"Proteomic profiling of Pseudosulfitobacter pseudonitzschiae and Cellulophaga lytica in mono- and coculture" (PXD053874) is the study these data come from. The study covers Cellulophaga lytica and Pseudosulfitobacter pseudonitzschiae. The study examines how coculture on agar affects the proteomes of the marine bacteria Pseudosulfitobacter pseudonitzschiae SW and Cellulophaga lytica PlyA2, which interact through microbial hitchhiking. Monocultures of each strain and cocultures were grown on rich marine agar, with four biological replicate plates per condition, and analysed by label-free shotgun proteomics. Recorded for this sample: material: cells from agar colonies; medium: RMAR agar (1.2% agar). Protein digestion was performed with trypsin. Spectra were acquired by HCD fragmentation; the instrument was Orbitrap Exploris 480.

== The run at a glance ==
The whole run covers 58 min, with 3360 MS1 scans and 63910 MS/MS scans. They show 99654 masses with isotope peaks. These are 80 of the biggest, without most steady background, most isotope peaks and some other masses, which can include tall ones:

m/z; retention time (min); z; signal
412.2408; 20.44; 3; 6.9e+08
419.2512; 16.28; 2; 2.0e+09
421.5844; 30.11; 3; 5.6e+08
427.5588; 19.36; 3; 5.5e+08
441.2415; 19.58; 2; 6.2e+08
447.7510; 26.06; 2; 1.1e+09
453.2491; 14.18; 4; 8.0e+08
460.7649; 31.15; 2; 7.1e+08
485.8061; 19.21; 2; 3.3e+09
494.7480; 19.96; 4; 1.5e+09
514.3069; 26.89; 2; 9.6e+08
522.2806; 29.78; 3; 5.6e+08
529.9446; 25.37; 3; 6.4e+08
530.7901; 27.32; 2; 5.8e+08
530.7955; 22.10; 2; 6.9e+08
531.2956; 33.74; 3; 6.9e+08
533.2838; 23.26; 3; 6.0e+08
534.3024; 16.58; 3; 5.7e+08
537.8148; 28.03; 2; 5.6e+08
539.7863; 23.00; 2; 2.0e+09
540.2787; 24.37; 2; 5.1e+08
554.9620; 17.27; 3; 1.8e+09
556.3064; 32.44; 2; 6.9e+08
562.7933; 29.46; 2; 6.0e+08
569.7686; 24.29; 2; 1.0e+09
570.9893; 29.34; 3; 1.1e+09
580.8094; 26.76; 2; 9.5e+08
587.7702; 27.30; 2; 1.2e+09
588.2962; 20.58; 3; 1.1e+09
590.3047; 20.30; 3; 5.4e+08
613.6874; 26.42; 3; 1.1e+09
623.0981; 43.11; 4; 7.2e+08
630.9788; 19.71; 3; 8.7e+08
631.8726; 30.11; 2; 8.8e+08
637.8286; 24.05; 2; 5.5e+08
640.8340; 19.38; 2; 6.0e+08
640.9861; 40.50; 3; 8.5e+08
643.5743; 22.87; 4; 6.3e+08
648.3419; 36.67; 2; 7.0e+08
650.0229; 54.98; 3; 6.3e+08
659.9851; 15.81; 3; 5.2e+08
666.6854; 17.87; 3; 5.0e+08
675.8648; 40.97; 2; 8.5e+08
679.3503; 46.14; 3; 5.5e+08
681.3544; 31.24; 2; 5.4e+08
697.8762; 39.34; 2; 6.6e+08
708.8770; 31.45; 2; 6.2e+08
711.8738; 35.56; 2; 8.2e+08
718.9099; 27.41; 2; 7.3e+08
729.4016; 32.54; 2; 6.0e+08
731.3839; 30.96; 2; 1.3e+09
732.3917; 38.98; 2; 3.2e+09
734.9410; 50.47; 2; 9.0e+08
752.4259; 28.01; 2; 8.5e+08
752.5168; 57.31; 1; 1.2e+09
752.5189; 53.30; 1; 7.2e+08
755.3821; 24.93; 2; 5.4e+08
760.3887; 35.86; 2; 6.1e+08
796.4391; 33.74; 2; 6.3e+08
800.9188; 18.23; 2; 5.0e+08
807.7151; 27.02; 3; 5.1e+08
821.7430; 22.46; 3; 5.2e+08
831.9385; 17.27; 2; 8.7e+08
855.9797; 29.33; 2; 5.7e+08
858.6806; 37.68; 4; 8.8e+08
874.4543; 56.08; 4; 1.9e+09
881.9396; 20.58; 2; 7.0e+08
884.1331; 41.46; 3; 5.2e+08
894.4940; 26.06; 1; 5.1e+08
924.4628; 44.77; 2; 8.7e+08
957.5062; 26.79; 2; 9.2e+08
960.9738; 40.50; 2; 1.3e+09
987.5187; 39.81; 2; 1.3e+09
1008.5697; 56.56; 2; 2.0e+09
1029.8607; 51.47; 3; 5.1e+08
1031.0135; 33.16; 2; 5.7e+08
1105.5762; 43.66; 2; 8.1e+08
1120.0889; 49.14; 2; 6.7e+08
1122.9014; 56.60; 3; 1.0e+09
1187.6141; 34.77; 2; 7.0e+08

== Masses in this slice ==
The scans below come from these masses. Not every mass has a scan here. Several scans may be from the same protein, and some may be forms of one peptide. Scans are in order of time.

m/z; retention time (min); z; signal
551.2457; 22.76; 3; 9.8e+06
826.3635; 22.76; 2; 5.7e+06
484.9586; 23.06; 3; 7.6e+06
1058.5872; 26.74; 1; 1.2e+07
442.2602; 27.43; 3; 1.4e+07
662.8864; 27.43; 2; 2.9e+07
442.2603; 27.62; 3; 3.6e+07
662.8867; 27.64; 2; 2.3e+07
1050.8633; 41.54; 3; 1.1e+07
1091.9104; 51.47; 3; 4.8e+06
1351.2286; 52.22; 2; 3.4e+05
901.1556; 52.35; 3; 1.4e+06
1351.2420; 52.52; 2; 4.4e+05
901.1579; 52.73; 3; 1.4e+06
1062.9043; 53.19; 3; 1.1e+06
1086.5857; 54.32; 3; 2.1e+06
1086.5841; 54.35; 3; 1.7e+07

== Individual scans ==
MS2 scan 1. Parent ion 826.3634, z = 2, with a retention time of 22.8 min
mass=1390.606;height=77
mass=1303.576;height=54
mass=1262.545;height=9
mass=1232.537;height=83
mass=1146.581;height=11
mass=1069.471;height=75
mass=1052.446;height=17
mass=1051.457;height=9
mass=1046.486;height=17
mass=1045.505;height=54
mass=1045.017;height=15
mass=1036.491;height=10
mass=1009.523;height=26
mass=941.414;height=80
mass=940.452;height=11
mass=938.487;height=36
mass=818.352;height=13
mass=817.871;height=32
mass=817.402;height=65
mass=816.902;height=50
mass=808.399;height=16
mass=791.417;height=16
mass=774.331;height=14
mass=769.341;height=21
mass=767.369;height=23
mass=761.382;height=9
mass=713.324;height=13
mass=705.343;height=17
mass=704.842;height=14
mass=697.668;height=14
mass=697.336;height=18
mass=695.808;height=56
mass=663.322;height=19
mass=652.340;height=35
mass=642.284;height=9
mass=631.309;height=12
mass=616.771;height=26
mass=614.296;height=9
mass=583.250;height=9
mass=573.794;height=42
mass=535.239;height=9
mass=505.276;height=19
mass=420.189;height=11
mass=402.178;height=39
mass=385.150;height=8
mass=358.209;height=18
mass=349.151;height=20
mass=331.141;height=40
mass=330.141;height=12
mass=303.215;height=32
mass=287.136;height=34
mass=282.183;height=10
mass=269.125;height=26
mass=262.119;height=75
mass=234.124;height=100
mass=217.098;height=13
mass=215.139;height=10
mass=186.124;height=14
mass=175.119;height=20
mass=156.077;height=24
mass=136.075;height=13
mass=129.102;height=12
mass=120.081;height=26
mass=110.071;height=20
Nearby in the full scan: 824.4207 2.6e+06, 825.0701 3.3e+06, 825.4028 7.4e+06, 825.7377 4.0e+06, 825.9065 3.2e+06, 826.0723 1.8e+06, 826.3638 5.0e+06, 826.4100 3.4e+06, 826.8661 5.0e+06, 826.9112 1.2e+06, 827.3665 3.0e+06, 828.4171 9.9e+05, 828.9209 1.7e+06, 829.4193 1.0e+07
Rank 1: NFSAYQC[+71.0371]DFSDRK
Posterior probability: 90%
Marked peaks: 120.081 is imm(F), 129.102 is y1-H2O, 136.075 is imm(Y), 234.124 is a2, 262.119 is b2, 303.215 is y2, 331.141 is b3-H2O, 349.151 is b3, 402.178 is b4-H2O, 420.189 is b4, 505.276 is y4, 535.239 is y8++, 583.250 is b5, 616.771 is y9++, 652.340 is y5, 695.808 is y11++, 767.369 is y6, 769.341 is y12++, 941.414 is y7, 1051.457 is y8-H2O, 1052.446 is y8-NH3, 1069.471 is y8, 1232.537 is y9, 1303.576 is y10, 1390.606 is y11

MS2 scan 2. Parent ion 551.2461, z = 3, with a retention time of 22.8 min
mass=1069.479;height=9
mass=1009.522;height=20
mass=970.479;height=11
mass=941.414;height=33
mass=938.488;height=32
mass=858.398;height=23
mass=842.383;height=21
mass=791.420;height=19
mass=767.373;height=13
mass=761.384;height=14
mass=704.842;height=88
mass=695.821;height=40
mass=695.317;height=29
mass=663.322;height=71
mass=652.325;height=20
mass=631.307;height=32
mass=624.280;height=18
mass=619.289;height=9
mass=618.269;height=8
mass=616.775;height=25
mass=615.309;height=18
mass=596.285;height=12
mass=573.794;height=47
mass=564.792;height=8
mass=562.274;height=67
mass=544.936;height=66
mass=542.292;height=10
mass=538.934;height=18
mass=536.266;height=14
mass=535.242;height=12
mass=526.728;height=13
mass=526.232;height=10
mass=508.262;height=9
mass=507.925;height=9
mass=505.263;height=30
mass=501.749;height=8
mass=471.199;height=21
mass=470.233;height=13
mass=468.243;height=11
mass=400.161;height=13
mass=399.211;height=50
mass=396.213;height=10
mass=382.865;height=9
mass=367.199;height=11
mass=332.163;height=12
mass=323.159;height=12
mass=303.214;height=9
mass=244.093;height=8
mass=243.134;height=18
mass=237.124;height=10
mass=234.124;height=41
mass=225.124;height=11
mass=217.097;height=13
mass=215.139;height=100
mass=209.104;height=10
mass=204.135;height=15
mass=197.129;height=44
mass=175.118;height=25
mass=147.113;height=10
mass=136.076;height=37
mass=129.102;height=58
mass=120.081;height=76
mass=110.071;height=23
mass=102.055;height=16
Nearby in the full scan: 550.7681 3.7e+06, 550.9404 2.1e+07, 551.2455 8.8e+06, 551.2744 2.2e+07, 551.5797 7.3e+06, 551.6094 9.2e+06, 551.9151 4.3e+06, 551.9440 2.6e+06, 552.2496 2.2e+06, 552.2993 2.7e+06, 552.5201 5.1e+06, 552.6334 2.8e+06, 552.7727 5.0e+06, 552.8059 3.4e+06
Same neutral mass as scan 1, at another charge and at about the same time. Shared peaks include that scan's y2, y6, y7, y8, y8++ and y9++.
Rank 1: NFSAYQC[+71.0371]DFSDRK
Posterior probability: 90%
Marked peaks: 120.081 is imm(F), 129.102 is y1-H2O, 136.076 is imm(Y), 147.113 is y1, 234.124 is a2, 303.214 is y2, 526.232 is y8-H2O++, 526.728 is y8-NH3++, 535.242 is y8++, 616.775 is y9++, 767.373 is y6, 941.414 is y7, 1069.479 is y8
Apparently also in the isolation window: ELFDHAFKTYSHR, 3+, precursor 550.94. Ions: 175.118 is y1, 243.134 is b2, 399.211 is y3, 562.274 is y4, 663.322 is y5, 791.420 is y6, 938.488 is y7, 1009.522 is y8

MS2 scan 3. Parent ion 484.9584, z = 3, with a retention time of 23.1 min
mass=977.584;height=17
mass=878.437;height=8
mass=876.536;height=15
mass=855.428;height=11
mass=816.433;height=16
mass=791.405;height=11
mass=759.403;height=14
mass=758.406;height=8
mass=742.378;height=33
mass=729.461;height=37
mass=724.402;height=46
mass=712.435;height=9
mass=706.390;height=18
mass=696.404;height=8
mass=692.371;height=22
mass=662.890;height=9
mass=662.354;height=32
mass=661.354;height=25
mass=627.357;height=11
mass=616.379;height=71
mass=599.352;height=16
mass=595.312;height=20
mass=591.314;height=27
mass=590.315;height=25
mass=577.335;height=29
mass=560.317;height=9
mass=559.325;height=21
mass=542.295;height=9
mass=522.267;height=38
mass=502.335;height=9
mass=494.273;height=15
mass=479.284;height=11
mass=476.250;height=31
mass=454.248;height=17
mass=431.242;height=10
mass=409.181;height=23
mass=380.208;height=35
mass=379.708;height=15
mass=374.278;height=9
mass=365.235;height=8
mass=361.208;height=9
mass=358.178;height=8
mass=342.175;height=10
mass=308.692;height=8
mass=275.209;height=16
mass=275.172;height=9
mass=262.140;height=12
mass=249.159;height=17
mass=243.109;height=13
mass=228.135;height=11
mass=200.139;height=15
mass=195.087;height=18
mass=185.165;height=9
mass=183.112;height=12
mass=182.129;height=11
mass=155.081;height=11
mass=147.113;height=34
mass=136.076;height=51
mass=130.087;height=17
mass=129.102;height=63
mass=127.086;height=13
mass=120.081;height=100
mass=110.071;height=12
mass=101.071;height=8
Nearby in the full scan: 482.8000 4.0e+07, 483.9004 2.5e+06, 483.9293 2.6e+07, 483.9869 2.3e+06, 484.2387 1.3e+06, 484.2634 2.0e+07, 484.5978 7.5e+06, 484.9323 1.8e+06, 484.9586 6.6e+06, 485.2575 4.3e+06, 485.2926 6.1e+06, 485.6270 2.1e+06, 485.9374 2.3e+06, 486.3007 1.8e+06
Rank 1: KALYTFINQVKK
Posterior probability: 99%
Marked peaks: 101.071 is imm(Q), 120.081 is imm(F), 129.102 is y1-H2O, 130.087 is y1-NH3, 136.076 is imm(Y), 147.113 is y1, 182.129 is b2-H2O, 183.112 is b2-NH3, 200.139 is b2, 228.135 is int IN, 243.109 is int NQ, 275.209 is y2, 308.692 is y5++, 342.175 is int NQV, 365.235 is y6++, 374.278 is y3, 476.250 is int TFIN, 479.284 is precursor-NH3+++, 502.335 is y4, 559.325 is b5-H2O, 560.317 is b5-NH3, 577.335 is b5, 599.352 is y5-NH3, 616.379 is y5, 627.357 is y10++, 662.890 is y11++, 696.404 is a6, 706.390 is b6-H2O, 712.435 is y6-NH3, 724.402 is b6, 729.461 is y6, 876.536 is y7, 977.584 is y8
Apparently also in the isolation window: GHVDLLGPASEVQK, 3+, precursor 483.93. Ions: 195.087 is b2, 275.172 is y2, 409.181 is b4, 522.267 is b5, 590.315 is y5, 661.354 is y6, 692.371 is b7, 758.406 is y7

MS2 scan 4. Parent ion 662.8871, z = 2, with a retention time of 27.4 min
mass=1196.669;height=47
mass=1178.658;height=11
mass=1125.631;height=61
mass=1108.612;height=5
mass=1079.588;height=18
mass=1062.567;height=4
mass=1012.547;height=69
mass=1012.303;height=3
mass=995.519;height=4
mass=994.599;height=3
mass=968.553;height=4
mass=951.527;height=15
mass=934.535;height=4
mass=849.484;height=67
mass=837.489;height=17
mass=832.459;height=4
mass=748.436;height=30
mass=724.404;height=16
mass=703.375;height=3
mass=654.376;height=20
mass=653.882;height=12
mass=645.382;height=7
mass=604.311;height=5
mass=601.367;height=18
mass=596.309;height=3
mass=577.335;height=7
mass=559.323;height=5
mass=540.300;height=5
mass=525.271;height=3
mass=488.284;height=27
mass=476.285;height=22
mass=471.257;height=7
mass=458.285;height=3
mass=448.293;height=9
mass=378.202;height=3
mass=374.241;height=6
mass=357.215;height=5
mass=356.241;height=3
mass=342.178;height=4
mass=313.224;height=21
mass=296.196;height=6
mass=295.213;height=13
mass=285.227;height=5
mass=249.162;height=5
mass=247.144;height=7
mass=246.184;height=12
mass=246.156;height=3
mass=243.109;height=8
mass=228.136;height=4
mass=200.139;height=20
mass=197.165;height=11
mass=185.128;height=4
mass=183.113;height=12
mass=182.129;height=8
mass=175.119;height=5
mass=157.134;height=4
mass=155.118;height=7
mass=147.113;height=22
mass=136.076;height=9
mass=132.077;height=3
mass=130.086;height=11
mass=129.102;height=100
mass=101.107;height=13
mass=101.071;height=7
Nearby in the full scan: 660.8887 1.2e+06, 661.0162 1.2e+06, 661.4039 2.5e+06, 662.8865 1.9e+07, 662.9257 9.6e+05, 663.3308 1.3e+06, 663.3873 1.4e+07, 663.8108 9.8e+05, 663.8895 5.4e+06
Compared with scan 3, this peptide measures about 128.09 Da lighter. Shared peaks include scan 3's b2, b5, b6 and y1. Shifted by that mass: scan 3's y3 to 246.184 (y2 here), y4 to 374.241 (y3 here), y5 to 488.284 (y4 here), y6 to 601.367 (y5 here), y7 to 748.436 (y6 here).
Rank 1: KALYTFINQVK
Posterior probability: 99%
Marked peaks: 101.071 is imm(Q), 101.107 is a1, 129.102 is y1-H2O, 130.086 is y1-NH3, 136.076 is imm(Y), 147.113 is y1, 157.134 is int AL-CO, 182.129 is b2-H2O, 183.113 is b2-NH3, 185.128 is int AL, 200.139 is b2, 228.136 is int IN, 243.109 is int NQ, 246.184 is y2, 285.227 is a3, 295.213 is b3-H2O, 296.196 is b3-NH3, 313.224 is b3, 342.178 is int NQV, 357.215 is y3-NH3, 374.241 is y3, 378.202 is int LYT, 448.293 is a4, 471.257 is y4-NH3, 476.285 is b4, 488.284 is y4, 525.271 is int LYTF, 540.300 is b9++, 559.323 is b5-H2O, 577.335 is b5, 601.367 is y5, 653.882 is precursor-H2O++, 654.376 is precursor-NH3++, 724.404 is b6, 748.436 is y6, 832.459 is y7-NH3, 837.489 is b7, 849.484 is y7, 951.527 is b8, 995.519 is y8-NH3, 1012.547 is y8, 1062.567 is b9-NH3, 1079.588 is b9, 1108.612 is y9-NH3, 1125.631 is y9, 1178.658 is b10, 1196.669 is y10

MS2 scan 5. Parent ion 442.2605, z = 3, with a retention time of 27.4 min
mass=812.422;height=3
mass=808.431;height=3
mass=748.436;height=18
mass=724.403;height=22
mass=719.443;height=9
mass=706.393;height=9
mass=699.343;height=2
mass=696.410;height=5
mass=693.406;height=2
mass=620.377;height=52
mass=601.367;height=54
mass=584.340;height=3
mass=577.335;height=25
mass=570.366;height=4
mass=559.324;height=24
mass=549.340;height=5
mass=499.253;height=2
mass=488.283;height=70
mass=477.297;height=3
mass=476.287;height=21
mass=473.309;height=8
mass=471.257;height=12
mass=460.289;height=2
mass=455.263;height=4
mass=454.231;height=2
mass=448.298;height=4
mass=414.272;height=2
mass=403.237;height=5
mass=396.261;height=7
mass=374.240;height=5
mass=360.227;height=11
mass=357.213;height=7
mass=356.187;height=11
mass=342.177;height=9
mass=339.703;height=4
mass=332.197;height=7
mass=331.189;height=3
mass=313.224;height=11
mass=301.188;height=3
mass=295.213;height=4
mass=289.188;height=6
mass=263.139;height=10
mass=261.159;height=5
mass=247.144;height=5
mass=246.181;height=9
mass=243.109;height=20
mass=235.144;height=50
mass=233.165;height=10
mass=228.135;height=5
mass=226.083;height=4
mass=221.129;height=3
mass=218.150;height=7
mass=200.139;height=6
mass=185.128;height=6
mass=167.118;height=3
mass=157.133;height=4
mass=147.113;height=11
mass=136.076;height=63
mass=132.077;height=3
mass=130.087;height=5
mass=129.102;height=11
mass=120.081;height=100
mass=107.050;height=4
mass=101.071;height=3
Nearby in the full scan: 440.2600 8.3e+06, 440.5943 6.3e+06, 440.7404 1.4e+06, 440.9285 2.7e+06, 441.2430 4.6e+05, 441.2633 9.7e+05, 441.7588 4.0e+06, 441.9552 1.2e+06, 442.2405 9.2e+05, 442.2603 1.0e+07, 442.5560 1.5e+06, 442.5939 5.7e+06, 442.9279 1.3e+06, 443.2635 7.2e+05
The same neutral mass as scan 4, in a different charge state and at about the same time. Shared peaks include that scan's b5, b6, y1, y2, y3, y4, y5 and y6.
Rank 1: KALYTFINQVK
Posterior probability: 99%
Marked peaks: 101.071 is imm(Q), 120.081 is imm(F), 129.102 is y1-H2O, 130.087 is y1-NH3, 136.076 is imm(Y), 147.113 is y1, 157.133 is int AL-CO, 185.128 is int AL, 200.139 is b2, 228.135 is int IN, 233.165 is int FI-CO, 243.109 is int NQ, 246.181 is y2, 261.159 is int FI, 295.213 is b3-H2O, 301.188 is y5++, 313.224 is b3, 342.177 is int NQV, 357.213 is y3-NH3, 374.240 is y3, 455.263 is int INQV, 471.257 is y4-NH3, 476.287 is b4, 488.283 is y4, 549.340 is a5, 559.324 is b5-H2O, 577.335 is b5, 584.340 is y5-NH3, 601.367 is y5, 696.410 is a6, 706.393 is b6-H2O, 724.403 is b6, 748.436 is y6

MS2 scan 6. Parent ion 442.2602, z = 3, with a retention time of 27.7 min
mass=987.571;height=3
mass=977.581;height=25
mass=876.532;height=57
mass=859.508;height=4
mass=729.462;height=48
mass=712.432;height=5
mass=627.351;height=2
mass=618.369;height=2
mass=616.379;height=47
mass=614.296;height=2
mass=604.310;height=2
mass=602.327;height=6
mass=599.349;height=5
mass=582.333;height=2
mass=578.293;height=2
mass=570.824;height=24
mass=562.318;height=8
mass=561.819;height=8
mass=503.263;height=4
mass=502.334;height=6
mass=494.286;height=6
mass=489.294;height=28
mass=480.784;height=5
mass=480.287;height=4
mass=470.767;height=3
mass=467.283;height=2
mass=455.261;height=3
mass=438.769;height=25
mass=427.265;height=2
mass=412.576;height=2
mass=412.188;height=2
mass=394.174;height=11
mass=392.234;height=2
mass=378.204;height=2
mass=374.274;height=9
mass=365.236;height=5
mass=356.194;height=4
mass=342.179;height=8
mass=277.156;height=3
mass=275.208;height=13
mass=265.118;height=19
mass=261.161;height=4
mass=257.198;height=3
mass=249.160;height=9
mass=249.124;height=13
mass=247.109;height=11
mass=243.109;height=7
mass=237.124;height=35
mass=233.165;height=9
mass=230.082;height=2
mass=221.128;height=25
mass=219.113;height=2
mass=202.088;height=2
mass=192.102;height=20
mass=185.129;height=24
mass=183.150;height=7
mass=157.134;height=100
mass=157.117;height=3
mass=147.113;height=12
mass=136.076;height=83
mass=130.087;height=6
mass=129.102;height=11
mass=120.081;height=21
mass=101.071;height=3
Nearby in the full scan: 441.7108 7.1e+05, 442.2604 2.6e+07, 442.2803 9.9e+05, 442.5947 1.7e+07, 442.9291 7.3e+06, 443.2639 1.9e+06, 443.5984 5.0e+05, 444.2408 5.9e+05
Compared with scan 3, this peptide measures about 128.09 Da lighter. The peaks in common include that scan's y2, y3, y4, y5, y6, y6++, y7 and y8.
Rank 1: ALYTFINQVKK
Posterior probability: 99%
Marked peaks: 101.071 is imm(Q), 120.081 is imm(F), 129.102 is y1-H2O, 130.087 is y1-NH3, 136.076 is imm(Y), 147.113 is y1, 157.134 is a2, 185.129 is b2, 221.128 is int TF-CO, 233.165 is int FI-CO, 237.124 is int YT-CO, 243.109 is int NQ, 247.109 is int YT-H2O, 249.124 is int TF, 249.160 is int LY-CO, 257.198 is y2-H2O, 261.161 is int FI, 265.118 is int YT, 275.208 is y2, 277.156 is int LY, 342.179 is int NQV, 356.194 is int INQ, 365.236 is y6++, 374.274 is y3, 378.204 is int LYT, 394.174 is int YTF-H2O, 412.188 is int YTF, 438.769 is y7++, 455.261 is int INQV, 480.287 is y8-H2O++, 480.784 is y8-NH3++, 489.294 is y8++, 502.334 is y4, 503.263 is int FINQ, 561.819 is y9-H2O++, 562.318 is y9-NH3++, 570.824 is y9++, 578.293 is b5-H2O, 599.349 is y5-NH3, 616.379 is y5, 712.432 is y6-NH3, 729.462 is y6, 859.508 is y7-NH3, 876.532 is y7, 977.581 is y8

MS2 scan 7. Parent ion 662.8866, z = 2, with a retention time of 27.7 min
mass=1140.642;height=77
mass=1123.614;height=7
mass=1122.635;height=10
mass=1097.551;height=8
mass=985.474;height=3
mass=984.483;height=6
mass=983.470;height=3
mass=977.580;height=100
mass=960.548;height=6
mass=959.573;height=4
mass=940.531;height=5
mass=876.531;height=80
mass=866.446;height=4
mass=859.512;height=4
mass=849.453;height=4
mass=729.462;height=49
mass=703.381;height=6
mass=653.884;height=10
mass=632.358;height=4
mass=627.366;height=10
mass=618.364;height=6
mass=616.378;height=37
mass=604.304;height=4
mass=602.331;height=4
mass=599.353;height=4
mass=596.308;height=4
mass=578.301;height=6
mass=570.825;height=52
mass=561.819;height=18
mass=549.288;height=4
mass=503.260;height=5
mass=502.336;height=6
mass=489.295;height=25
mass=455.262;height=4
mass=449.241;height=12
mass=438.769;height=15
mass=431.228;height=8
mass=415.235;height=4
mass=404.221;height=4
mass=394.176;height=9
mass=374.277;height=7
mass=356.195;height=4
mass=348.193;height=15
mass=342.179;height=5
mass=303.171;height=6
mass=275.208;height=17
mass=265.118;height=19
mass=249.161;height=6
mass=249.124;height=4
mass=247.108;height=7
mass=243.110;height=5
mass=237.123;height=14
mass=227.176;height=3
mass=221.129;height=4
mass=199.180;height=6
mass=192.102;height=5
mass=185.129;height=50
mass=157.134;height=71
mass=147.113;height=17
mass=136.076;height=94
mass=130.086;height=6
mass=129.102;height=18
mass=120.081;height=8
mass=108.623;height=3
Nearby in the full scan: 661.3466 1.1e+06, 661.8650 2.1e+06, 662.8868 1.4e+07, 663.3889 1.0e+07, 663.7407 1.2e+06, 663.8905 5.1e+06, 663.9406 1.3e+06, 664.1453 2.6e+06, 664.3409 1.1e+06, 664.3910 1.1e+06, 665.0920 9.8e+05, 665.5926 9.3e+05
The same neutral mass as scan 6, at another charge and at about the same time. Recurring here: that scan's y4, y5, y6, y7, y7++, y8, y8++ and y9++.
Rank 1: ALYTFINQVKK
Posterior probability: 99%
Marked peaks: 120.081 is imm(F), 129.102 is y1-H2O, 130.086 is y1-NH3, 136.076 is imm(Y), 147.113 is y1, 157.134 is a2, 185.129 is b2, 221.129 is int TF-CO, 237.123 is int YT-CO, 243.110 is int NQ, 247.108 is int YT-H2O, 249.124 is int TF, 265.118 is int YT, 275.208 is y2, 342.179 is int NQV, 348.193 is b3, 356.195 is int INQ, 374.277 is y3, 431.228 is b4-H2O, 438.769 is y7++, 449.241 is b4, 455.262 is int INQV, 489.295 is y8++, 502.336 is y4, 503.260 is int FINQ, 561.819 is y9-H2O++, 570.825 is y9++, 578.301 is b5-H2O, 596.308 is b5, 599.353 is y5-NH3, 616.378 is y5, 618.364 is y10-H2O++, 627.366 is y10++, 653.884 is precursor-H2O++, 729.462 is y6, 859.512 is y7-NH3, 876.531 is y7, 959.573 is y8-H2O, 960.548 is y8-NH3, 977.580 is y8, 1122.635 is y9-H2O, 1123.614 is y9-NH3, 1140.642 is y9

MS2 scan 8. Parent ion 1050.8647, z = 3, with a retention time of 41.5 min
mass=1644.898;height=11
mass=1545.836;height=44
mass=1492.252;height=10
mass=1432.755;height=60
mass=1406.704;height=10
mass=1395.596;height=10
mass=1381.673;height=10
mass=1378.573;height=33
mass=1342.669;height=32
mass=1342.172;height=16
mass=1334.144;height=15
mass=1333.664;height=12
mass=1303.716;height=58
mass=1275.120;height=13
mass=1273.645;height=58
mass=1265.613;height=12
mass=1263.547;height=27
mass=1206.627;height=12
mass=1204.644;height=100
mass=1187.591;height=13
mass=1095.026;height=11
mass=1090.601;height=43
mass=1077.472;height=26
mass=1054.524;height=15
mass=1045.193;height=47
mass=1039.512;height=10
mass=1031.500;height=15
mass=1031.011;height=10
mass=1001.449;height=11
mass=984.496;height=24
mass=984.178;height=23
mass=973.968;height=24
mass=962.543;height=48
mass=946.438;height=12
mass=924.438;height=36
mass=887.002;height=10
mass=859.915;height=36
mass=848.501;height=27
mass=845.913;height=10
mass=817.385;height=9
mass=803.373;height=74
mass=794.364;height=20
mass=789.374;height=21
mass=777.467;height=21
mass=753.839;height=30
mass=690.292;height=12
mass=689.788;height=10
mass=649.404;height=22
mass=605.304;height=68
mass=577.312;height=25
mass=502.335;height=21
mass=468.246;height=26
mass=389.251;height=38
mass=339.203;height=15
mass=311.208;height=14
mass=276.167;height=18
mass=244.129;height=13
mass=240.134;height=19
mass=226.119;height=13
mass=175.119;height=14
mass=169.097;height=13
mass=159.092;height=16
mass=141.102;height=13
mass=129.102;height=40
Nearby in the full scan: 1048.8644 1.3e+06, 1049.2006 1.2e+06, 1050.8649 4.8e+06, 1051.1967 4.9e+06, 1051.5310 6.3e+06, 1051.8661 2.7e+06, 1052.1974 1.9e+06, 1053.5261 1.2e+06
Rank 1: APAVEHPDEMWDKVIEVNQNAQFILTR
Posterior probability: 99%
Marked peaks: 141.102 is a2, 159.092 is imm(W), 169.097 is b2, 175.119 is y1, 240.134 is b3, 244.129 is int DK, 276.167 is y2, 311.208 is a4, 339.203 is b4, 389.251 is y3, 468.246 is b5, 502.335 is y4, 577.312 is a6, 605.304 is b6, 649.404 is y5, 689.788 is b12++, 690.292 is b12++ isotope, 753.839 is b13++, 777.467 is y6, 794.364 is b14-H2O++, 803.373 is b14++, 817.385 is b8, 848.501 is y7, 859.915 is b15++, 887.002 is y15++, 924.438 is b16++, 962.543 is y8, 973.968 is b17++, 1045.193 is precursor-NH3+++, 1077.472 is b10, 1090.601 is y9, 1095.026 is b19++, 1204.644 is y10, 1263.547 is b11, 1273.645 is y21++, 1303.716 is y11, 1333.664 is y22-NH3++, 1342.172 is y22++, 1342.669 is y22++ isotope, 1378.573 is b12, 1381.673 is b24++, 1406.704 is y23++, 1432.755 is y12, 1545.836 is y13, 1644.898 is y14

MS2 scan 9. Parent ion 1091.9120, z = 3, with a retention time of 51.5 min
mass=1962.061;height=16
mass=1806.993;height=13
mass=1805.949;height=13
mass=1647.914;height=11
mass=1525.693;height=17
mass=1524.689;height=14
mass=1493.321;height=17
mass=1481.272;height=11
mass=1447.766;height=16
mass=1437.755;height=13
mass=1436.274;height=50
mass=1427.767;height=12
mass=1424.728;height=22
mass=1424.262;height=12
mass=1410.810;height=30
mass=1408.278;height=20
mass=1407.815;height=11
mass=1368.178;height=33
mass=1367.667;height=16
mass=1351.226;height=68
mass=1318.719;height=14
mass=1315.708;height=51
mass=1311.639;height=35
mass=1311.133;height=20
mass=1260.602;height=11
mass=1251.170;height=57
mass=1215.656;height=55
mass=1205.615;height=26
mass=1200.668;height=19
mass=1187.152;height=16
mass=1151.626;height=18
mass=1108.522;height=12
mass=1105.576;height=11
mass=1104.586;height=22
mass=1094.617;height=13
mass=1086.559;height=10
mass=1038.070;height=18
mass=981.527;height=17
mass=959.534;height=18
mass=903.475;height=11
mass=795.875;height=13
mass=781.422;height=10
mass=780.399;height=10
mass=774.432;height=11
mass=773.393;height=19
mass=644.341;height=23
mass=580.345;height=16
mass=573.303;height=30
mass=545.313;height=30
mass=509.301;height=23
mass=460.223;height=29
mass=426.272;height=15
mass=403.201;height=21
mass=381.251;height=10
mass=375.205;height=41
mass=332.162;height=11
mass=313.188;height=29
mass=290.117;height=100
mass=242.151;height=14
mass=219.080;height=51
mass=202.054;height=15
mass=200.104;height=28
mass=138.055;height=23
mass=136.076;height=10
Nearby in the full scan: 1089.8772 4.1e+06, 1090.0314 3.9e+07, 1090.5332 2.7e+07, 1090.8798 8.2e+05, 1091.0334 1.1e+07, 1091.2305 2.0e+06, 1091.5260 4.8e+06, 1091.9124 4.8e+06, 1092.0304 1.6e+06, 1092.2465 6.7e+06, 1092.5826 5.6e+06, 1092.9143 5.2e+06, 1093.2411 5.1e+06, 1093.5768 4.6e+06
Rank 1: AM(+15.99)AIGLAEAGANIIGVSASLELTGSSVAKEVEAK
Posterior probability: 99%
Marked peaks: 200.104 is int AGA, 219.080 is b2, 242.151 is int AIG, 290.117 is b3, 332.162 is int M(+15.99)AI, 375.205 is a4, 403.201 is b4, 460.223 is b5, 545.313 is a6, 573.303 is b6, 580.345 is b7-CH4SO, 644.341 is b7, 773.393 is b8, 774.432 is y7, 903.475 is y18++, 981.527 is y20++, 1038.070 is y21++, 1086.559 is y11-H2O, 1094.617 is y22++, 1104.586 is y11, 1151.626 is y23++, 1187.152 is y24++, 1205.615 is y12, 1215.656 is y25++, 1251.170 is y26++, 1315.708 is y27++, 1318.719 is y13, 1351.226 is y28++, 1427.767 is y30-NH3++, 1436.274 is y30++, 1447.766 is y14, 1805.949 is y18, 1962.061 is y20

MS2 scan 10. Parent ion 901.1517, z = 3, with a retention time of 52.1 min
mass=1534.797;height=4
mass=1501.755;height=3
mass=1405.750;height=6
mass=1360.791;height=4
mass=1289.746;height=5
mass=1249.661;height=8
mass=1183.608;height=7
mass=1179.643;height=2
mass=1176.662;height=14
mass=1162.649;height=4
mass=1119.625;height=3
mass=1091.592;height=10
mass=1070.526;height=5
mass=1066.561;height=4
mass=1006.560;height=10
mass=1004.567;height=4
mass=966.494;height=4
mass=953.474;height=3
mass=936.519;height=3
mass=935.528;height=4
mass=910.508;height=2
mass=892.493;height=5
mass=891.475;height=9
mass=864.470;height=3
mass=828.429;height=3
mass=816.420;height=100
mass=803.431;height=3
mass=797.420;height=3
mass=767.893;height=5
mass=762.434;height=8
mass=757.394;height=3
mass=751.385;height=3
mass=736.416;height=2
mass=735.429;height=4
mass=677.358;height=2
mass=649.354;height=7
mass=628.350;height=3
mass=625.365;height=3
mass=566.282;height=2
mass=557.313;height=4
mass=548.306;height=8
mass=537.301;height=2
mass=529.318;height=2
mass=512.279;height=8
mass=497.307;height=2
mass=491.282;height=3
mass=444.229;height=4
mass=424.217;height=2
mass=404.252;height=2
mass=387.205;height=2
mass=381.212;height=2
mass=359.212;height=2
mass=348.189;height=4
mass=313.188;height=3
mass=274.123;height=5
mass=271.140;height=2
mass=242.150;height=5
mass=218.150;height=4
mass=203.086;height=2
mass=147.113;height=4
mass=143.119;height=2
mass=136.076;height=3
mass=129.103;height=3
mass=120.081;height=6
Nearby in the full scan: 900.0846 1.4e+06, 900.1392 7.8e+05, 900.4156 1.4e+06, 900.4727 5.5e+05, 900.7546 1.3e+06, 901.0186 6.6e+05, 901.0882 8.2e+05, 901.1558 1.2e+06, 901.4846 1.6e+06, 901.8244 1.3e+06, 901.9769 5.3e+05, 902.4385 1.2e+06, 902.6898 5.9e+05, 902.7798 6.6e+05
Rank 1: AMAIGLAEAGANIIGVSASLELTGSSVAK
Posterior probability: 99%
Marked peaks: 129.103 is y1-H2O, 147.113 is y1, 203.086 is b2, 218.150 is y2, 242.150 is int AIG, 274.123 is b3, 359.212 is a4, 387.205 is b4, 404.252 is y4, 444.229 is b5, 491.282 is y5, 529.318 is a6, 537.301 is y11-H2O++, 548.306 is y6, 557.313 is b6, 628.350 is b7, 649.354 is y7, 757.394 is b8, 762.434 is y8, 828.429 is b9, 864.470 is y18-H2O++, 891.475 is y9, 1004.567 is y10, 1070.526 is b12, 1091.592 is y11, 1162.649 is y12, 1183.608 is b13, 1249.661 is y13, 1405.750 is y15
Apparently also in the isolation window: GIPPEEIISWAVEYAK, 2+, precursor 901.47. Ions: 381.212 is y3, 953.474 is y8, 1066.561 is y9, 1179.643 is y10

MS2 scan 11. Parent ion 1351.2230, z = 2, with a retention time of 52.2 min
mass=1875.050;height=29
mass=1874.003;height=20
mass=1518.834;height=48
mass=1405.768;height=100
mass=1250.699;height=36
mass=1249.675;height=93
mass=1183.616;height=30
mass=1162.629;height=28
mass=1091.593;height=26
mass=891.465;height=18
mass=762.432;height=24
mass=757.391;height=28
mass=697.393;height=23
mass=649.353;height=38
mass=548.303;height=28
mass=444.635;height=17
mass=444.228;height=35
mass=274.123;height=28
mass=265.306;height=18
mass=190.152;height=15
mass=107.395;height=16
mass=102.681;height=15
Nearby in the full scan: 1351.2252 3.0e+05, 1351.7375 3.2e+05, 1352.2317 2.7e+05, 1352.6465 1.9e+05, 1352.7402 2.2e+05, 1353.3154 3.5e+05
Same neutral mass as scan 10, at another charge and at about the same time. Recurring here: that scan's y6, y7, y8, y9, y11, y12, y13 and y15.
Rank 1: AMAIGLAEAGANIIGVSASLELTGSSVAK
Posterior probability: 90%
Marked peaks: 274.123 is b3, 444.228 is b5, 548.303 is y6, 649.353 is y7, 757.391 is b8, 762.432 is y8, 891.465 is y9, 1091.593 is y11, 1162.629 is y12, 1183.616 is b13, 1249.675 is y13, 1405.768 is y15, 1518.834 is y16, 1874.003 is y20

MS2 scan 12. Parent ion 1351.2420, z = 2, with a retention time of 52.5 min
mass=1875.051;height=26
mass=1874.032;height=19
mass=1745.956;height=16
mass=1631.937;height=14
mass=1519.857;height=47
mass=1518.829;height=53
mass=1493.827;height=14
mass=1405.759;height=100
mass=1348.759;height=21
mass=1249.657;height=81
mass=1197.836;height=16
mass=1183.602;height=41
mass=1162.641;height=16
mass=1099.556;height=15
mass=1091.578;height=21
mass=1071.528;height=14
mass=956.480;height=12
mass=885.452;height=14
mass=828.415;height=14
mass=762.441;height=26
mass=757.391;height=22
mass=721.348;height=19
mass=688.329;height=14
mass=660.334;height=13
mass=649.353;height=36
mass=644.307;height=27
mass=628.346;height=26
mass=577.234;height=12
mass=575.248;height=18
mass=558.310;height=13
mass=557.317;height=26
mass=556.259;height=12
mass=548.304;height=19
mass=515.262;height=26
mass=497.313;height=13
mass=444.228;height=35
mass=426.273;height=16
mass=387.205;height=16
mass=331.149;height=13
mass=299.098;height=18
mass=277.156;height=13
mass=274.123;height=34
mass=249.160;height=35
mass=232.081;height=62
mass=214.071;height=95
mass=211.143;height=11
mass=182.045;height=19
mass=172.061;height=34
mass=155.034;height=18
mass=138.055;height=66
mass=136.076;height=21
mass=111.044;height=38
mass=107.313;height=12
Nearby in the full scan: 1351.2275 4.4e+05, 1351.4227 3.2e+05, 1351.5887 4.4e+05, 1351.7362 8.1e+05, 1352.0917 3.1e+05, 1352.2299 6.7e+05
Same neutral mass as scan 10, at another charge and at about the same time. Recurring here: scan 10's b13, y6, y7, y8, y11, y12, y13 and y15.
Rank 1: AMAIGLAEAGANIIGVSASLELTGSSVAK
Posterior probability: 90%
Marked peaks: 274.123 is b3, 387.205 is b4, 444.228 is b5, 548.304 is y6, 557.317 is b6, 628.346 is b7, 649.353 is y7, 757.391 is b8, 762.441 is y8, 828.415 is b9, 885.452 is b10, 956.480 is b11, 1091.578 is y11, 1162.641 is y12, 1183.602 is b13, 1249.657 is y13, 1405.759 is y15, 1518.829 is y16, 1631.937 is y17, 1745.956 is y18, 1874.032 is y20, 1875.051 is y20 isotope

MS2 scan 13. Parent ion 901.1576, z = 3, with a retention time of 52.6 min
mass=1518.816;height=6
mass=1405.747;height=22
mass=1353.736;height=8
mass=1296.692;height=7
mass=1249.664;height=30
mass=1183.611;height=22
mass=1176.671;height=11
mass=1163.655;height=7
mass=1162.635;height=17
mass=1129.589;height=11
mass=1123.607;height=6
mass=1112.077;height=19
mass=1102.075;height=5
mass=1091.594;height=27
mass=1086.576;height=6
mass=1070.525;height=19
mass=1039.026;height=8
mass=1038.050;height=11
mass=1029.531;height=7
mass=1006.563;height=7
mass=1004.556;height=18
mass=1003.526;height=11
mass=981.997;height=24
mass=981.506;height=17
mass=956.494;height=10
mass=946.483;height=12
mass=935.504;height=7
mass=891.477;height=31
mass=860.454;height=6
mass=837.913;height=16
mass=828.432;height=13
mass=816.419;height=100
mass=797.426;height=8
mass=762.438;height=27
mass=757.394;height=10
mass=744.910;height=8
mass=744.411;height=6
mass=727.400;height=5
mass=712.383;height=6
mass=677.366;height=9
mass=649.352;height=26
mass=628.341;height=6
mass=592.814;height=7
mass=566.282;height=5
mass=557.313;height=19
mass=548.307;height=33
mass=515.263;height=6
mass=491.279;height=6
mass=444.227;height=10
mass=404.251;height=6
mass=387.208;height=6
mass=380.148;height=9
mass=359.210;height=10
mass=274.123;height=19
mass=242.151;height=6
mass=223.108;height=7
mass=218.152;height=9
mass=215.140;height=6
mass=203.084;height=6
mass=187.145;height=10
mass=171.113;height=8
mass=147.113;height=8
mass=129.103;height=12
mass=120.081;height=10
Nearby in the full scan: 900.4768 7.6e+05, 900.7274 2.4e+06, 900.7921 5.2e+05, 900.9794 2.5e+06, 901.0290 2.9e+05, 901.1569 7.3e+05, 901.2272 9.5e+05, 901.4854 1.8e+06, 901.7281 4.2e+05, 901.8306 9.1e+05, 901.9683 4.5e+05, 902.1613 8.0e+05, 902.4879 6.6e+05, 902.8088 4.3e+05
Same precursor as scan 10 and at about the same time. Recurring here: that scan's y7, y8, y9, y10, y11, y12, y13 and y15.
Rank 1: AMAIGLAEAGANIIGVSASLELTGSSVAK
Posterior probability: 99%
Marked peaks: 129.103 is y1-H2O, 147.113 is y1, 171.113 is int IG, 187.145 is int LT-CO, 203.084 is b2, 215.140 is int LT, 218.152 is y2, 242.151 is int AIG, 274.123 is b3, 359.210 is a4, 387.208 is b4, 404.251 is y4, 444.227 is b5, 491.279 is y5, 548.307 is y6, 557.313 is b6, 628.341 is b7, 649.352 is y7, 744.411 is y8-H2O, 757.394 is b8, 762.438 is y8, 828.432 is b9, 891.477 is y9, 956.494 is b11, 1004.556 is y10, 1070.525 is b12, 1091.594 is y11, 1162.635 is y12, 1183.611 is b13, 1249.664 is y13, 1296.692 is b14, 1353.736 is b15, 1405.747 is y15, 1518.816 is y16

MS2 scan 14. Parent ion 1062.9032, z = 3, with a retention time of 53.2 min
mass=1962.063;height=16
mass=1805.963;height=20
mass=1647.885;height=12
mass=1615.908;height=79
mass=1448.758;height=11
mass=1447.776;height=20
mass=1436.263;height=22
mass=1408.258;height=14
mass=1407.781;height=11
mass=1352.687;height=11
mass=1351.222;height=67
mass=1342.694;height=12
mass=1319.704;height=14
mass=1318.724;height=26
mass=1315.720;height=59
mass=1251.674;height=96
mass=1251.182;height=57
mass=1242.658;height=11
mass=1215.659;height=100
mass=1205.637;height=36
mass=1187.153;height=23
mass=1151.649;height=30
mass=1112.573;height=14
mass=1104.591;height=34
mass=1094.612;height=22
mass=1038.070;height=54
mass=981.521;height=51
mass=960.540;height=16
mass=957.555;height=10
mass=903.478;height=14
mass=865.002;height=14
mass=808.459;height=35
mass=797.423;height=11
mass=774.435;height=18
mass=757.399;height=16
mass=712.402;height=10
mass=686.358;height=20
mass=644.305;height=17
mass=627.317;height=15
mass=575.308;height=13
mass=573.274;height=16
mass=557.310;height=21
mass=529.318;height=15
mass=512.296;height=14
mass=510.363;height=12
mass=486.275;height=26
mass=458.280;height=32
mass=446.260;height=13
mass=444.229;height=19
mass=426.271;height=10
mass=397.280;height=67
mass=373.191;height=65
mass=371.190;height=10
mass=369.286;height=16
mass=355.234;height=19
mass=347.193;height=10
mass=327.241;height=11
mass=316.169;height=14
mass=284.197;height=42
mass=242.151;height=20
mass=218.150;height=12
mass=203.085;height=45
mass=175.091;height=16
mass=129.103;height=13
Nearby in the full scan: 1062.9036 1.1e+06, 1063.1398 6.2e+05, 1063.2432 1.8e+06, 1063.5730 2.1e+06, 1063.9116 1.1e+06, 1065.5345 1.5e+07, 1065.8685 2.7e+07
Against scan 9, the neutral mass is about 87.03 Da lighter. Recurring here: scan 9's y22++, y23++, y24++, y25++, y26++, y27++, y28++ and y30++. Moved by the same mass: scan 9's b3 to 203.085 (b2 here), b4 to 316.169 (b3 here), b5 to 373.191 (b4 here), b6 to 486.275 (b5 here), b7 to 557.310 (b6 here).
Rank 1: MAIGLAEAGANIIGVSASLELTGSSVAKEVEAK
Posterior probability: 99%
Marked peaks: 129.103 is y1-H2O, 175.091 is a2, 203.085 is b2, 218.150 is y2, 242.151 is int AIG, 284.197 is int IGL, 316.169 is b3, 347.193 is y3, 355.234 is int AIGL, 373.191 is b4, 446.260 is y4, 458.280 is a5, 486.275 is b5, 529.318 is a6, 557.310 is b6, 575.308 is y5, 686.358 is b7, 757.399 is b8, 774.435 is y7, 903.478 is y18++, 960.540 is y9, 981.521 is y20++, 1038.070 is y21++, 1094.612 is y22++, 1104.591 is y11, 1112.573 is b12, 1151.649 is y23++, 1187.153 is y24++, 1205.637 is y12, 1215.659 is y25++, 1242.658 is y26-NH3++, 1251.182 is y26++, 1251.674 is y26++ isotope, 1315.720 is y27++, 1318.724 is y13, 1342.694 is y28-NH3++, 1351.222 is y28++, 1407.781 is y29++, 1436.263 is y30++, 1447.776 is y14, 1647.885 is y16, 1805.963 is y18, 1962.063 is y20

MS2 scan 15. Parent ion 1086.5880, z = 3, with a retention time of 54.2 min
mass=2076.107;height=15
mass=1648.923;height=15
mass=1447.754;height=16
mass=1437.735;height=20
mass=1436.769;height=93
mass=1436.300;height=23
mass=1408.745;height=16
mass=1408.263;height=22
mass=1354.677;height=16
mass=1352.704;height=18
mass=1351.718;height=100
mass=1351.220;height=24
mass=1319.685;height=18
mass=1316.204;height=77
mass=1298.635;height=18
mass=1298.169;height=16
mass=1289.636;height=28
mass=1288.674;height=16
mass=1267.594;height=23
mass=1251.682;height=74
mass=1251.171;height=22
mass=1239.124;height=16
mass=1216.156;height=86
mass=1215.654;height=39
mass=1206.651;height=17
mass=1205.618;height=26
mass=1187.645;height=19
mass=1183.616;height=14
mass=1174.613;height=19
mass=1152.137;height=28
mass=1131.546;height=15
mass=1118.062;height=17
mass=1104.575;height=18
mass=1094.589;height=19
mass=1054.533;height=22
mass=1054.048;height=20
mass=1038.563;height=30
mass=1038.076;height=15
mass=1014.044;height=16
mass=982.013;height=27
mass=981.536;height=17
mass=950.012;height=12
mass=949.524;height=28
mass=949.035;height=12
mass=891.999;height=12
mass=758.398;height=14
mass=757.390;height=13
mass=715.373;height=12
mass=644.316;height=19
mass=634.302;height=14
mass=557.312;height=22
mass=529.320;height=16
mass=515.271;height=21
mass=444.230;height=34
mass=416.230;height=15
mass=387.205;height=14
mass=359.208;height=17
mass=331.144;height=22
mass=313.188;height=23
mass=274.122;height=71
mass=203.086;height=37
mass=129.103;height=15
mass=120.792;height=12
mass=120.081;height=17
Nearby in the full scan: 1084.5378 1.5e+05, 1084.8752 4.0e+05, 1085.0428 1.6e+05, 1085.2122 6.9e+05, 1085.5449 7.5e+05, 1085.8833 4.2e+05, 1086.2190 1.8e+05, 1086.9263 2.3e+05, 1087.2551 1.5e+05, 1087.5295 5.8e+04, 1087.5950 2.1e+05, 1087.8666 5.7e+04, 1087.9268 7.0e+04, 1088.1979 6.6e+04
Against scan 9, the neutral mass is about 15.97 Da lighter. Shared peaks include scan 9's y11, y12, y14, y20++, y21++, y25++, y26++ and y28++.
Rank 1: AMAIGLAEAGANIIGVSASLELTGSSVAKEVEAK
Posterior probability: 90%
Marked peaks: 129.103 is y1-H2O, 203.086 is b2, 274.122 is b3, 359.208 is a4, 387.205 is b4, 416.230 is a5, 444.230 is b5, 529.320 is a6, 557.312 is b6, 715.373 is y14-H2O++, 757.390 is b8, 981.536 is y20++, 1038.076 is y21++, 1094.589 is y22++, 1104.575 is y11, 1183.616 is b13, 1187.645 is y12-H2O, 1205.618 is y12, 1206.651 is y25-H2O++, 1215.654 is y25++, 1216.156 is y25++ isotope, 1251.171 is y26++, 1351.220 is y28++, 1447.754 is y14

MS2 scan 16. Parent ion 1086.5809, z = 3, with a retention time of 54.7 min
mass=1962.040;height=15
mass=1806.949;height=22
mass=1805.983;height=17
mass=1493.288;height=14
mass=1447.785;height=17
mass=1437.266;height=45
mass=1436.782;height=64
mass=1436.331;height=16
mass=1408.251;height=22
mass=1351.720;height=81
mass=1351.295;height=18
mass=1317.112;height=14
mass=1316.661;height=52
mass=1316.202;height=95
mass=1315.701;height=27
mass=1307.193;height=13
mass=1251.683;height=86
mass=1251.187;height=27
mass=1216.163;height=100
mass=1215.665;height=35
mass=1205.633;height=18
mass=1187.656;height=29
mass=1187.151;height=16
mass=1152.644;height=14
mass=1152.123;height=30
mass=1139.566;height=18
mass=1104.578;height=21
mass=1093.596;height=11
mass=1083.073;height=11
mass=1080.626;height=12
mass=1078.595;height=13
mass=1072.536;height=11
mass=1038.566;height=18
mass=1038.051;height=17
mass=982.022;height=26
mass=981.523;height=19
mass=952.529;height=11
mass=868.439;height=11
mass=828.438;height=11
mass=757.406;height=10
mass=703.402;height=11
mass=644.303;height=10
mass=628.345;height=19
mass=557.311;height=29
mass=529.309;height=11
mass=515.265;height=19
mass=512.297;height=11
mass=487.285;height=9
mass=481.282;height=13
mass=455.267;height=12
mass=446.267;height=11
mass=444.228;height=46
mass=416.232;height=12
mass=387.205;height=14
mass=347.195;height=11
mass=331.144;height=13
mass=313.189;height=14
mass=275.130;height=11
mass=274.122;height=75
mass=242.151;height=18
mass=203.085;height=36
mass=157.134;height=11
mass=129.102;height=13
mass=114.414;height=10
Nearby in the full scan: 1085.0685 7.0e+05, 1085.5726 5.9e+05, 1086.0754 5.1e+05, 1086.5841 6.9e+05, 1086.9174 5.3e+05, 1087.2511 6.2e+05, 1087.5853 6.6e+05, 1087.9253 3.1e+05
The same precursor as scan 15. Shared peaks include scan 15's b6, b8, y11, y12, y14, y20++, y25++ and y26++.
Rank 1: AMAIGLAEAGANIIGVSASLELTGSSVAKEVEAK
Posterior probability: 99%
Marked peaks: 129.102 is y1-H2O, 203.085 is b2, 242.151 is int AIG, 274.122 is b3, 347.195 is y3, 387.205 is b4, 416.232 is a5, 444.228 is b5, 446.267 is y4, 557.311 is b6, 628.345 is b7, 703.402 is y6, 757.406 is b8, 828.438 is b9, 981.523 is y20++, 982.022 is y20++ isotope, 1038.051 is y21++, 1104.578 is y11, 1187.151 is y24++, 1187.656 is y24++ isotope, 1205.633 is y12, 1215.665 is y25++, 1216.163 is y25++ isotope, 1251.187 is y26++, 1307.193 is y27-NH3++, 1315.701 is y27++, 1447.785 is y14, 1805.983 is y18, 1962.040 is y20

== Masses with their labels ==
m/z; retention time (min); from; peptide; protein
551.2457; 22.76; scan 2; NFSAYQC[+71.0371]DFSDRK; 2-deoxy-D-gluconate 3-dehydrogenase (F0RIB8)
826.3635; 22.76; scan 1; NFSAYQC[+71.0371]DFSDRK; 2-deoxy-D-gluconate 3-dehydrogenase (F0RIB8)
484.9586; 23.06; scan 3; KALYTFINQVKK; 2-deoxy-D-gluconate 3-dehydrogenase (F0RIB8)
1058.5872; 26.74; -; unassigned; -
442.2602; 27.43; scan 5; KALYTFINQVK; 2-deoxy-D-gluconate 3-dehydrogenase (F0RIB8)
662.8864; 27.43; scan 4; KALYTFINQVK; 2-deoxy-D-gluconate 3-dehydrogenase (F0RIB8)
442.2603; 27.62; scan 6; ALYTFINQVKK; 2-deoxy-D-gluconate 3-dehydrogenase (F0RIB8)
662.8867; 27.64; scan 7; ALYTFINQVKK; 2-deoxy-D-gluconate 3-dehydrogenase (F0RIB8)
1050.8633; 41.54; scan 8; APAVEHPDEMWDKVIEVNQNAQFILTR; 2-deoxy-D-gluconate 3-dehydrogenase (F0RIB8)
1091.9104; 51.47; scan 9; AM(+15.99)AIGLAEAGANIIGVSASLELTGSSVAKEVEAK; 2-deoxy-D-gluconate 3-dehydrogenase (F0RIB8)
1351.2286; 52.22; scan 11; AMAIGLAEAGANIIGVSASLELTGSSVAK; 2-deoxy-D-gluconate 3-dehydrogenase (F0RIB8)
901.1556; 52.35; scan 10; AMAIGLAEAGANIIGVSASLELTGSSVAK; 2-deoxy-D-gluconate 3-dehydrogenase (F0RIB8)
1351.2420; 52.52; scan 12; AMAIGLAEAGANIIGVSASLELTGSSVAK; 2-deoxy-D-gluconate 3-dehydrogenase (F0RIB8)
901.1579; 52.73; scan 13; AMAIGLAEAGANIIGVSASLELTGSSVAK; 2-deoxy-D-gluconate 3-dehydrogenase (F0RIB8)
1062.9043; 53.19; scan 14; MAIGLAEAGANIIGVSASLELTGSSVAKEVEAK; 2-deoxy-D-gluconate 3-dehydrogenase (F0RIB8)
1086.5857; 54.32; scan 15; AMAIGLAEAGANIIGVSASLELTGSSVAKEVEAK; 2-deoxy-D-gluconate 3-dehydrogenase (F0RIB8)
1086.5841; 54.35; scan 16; AMAIGLAEAGANIIGVSASLELTGSSVAKEVEAK; 2-deoxy-D-gluconate 3-dehydrogenase (F0RIB8)

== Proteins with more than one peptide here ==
- Scans 1, 2, 3, 4, 5, 6, 7, 8, 9, 10, 11, 12, 13, 14, 15 and 16: 8 peptides of 2-deoxy-D-gluconate 3-dehydrogenase (Celly_0409, F0RIB8). These scans cover residues 26-59, 62-85 and 103-129 of its 256 residues.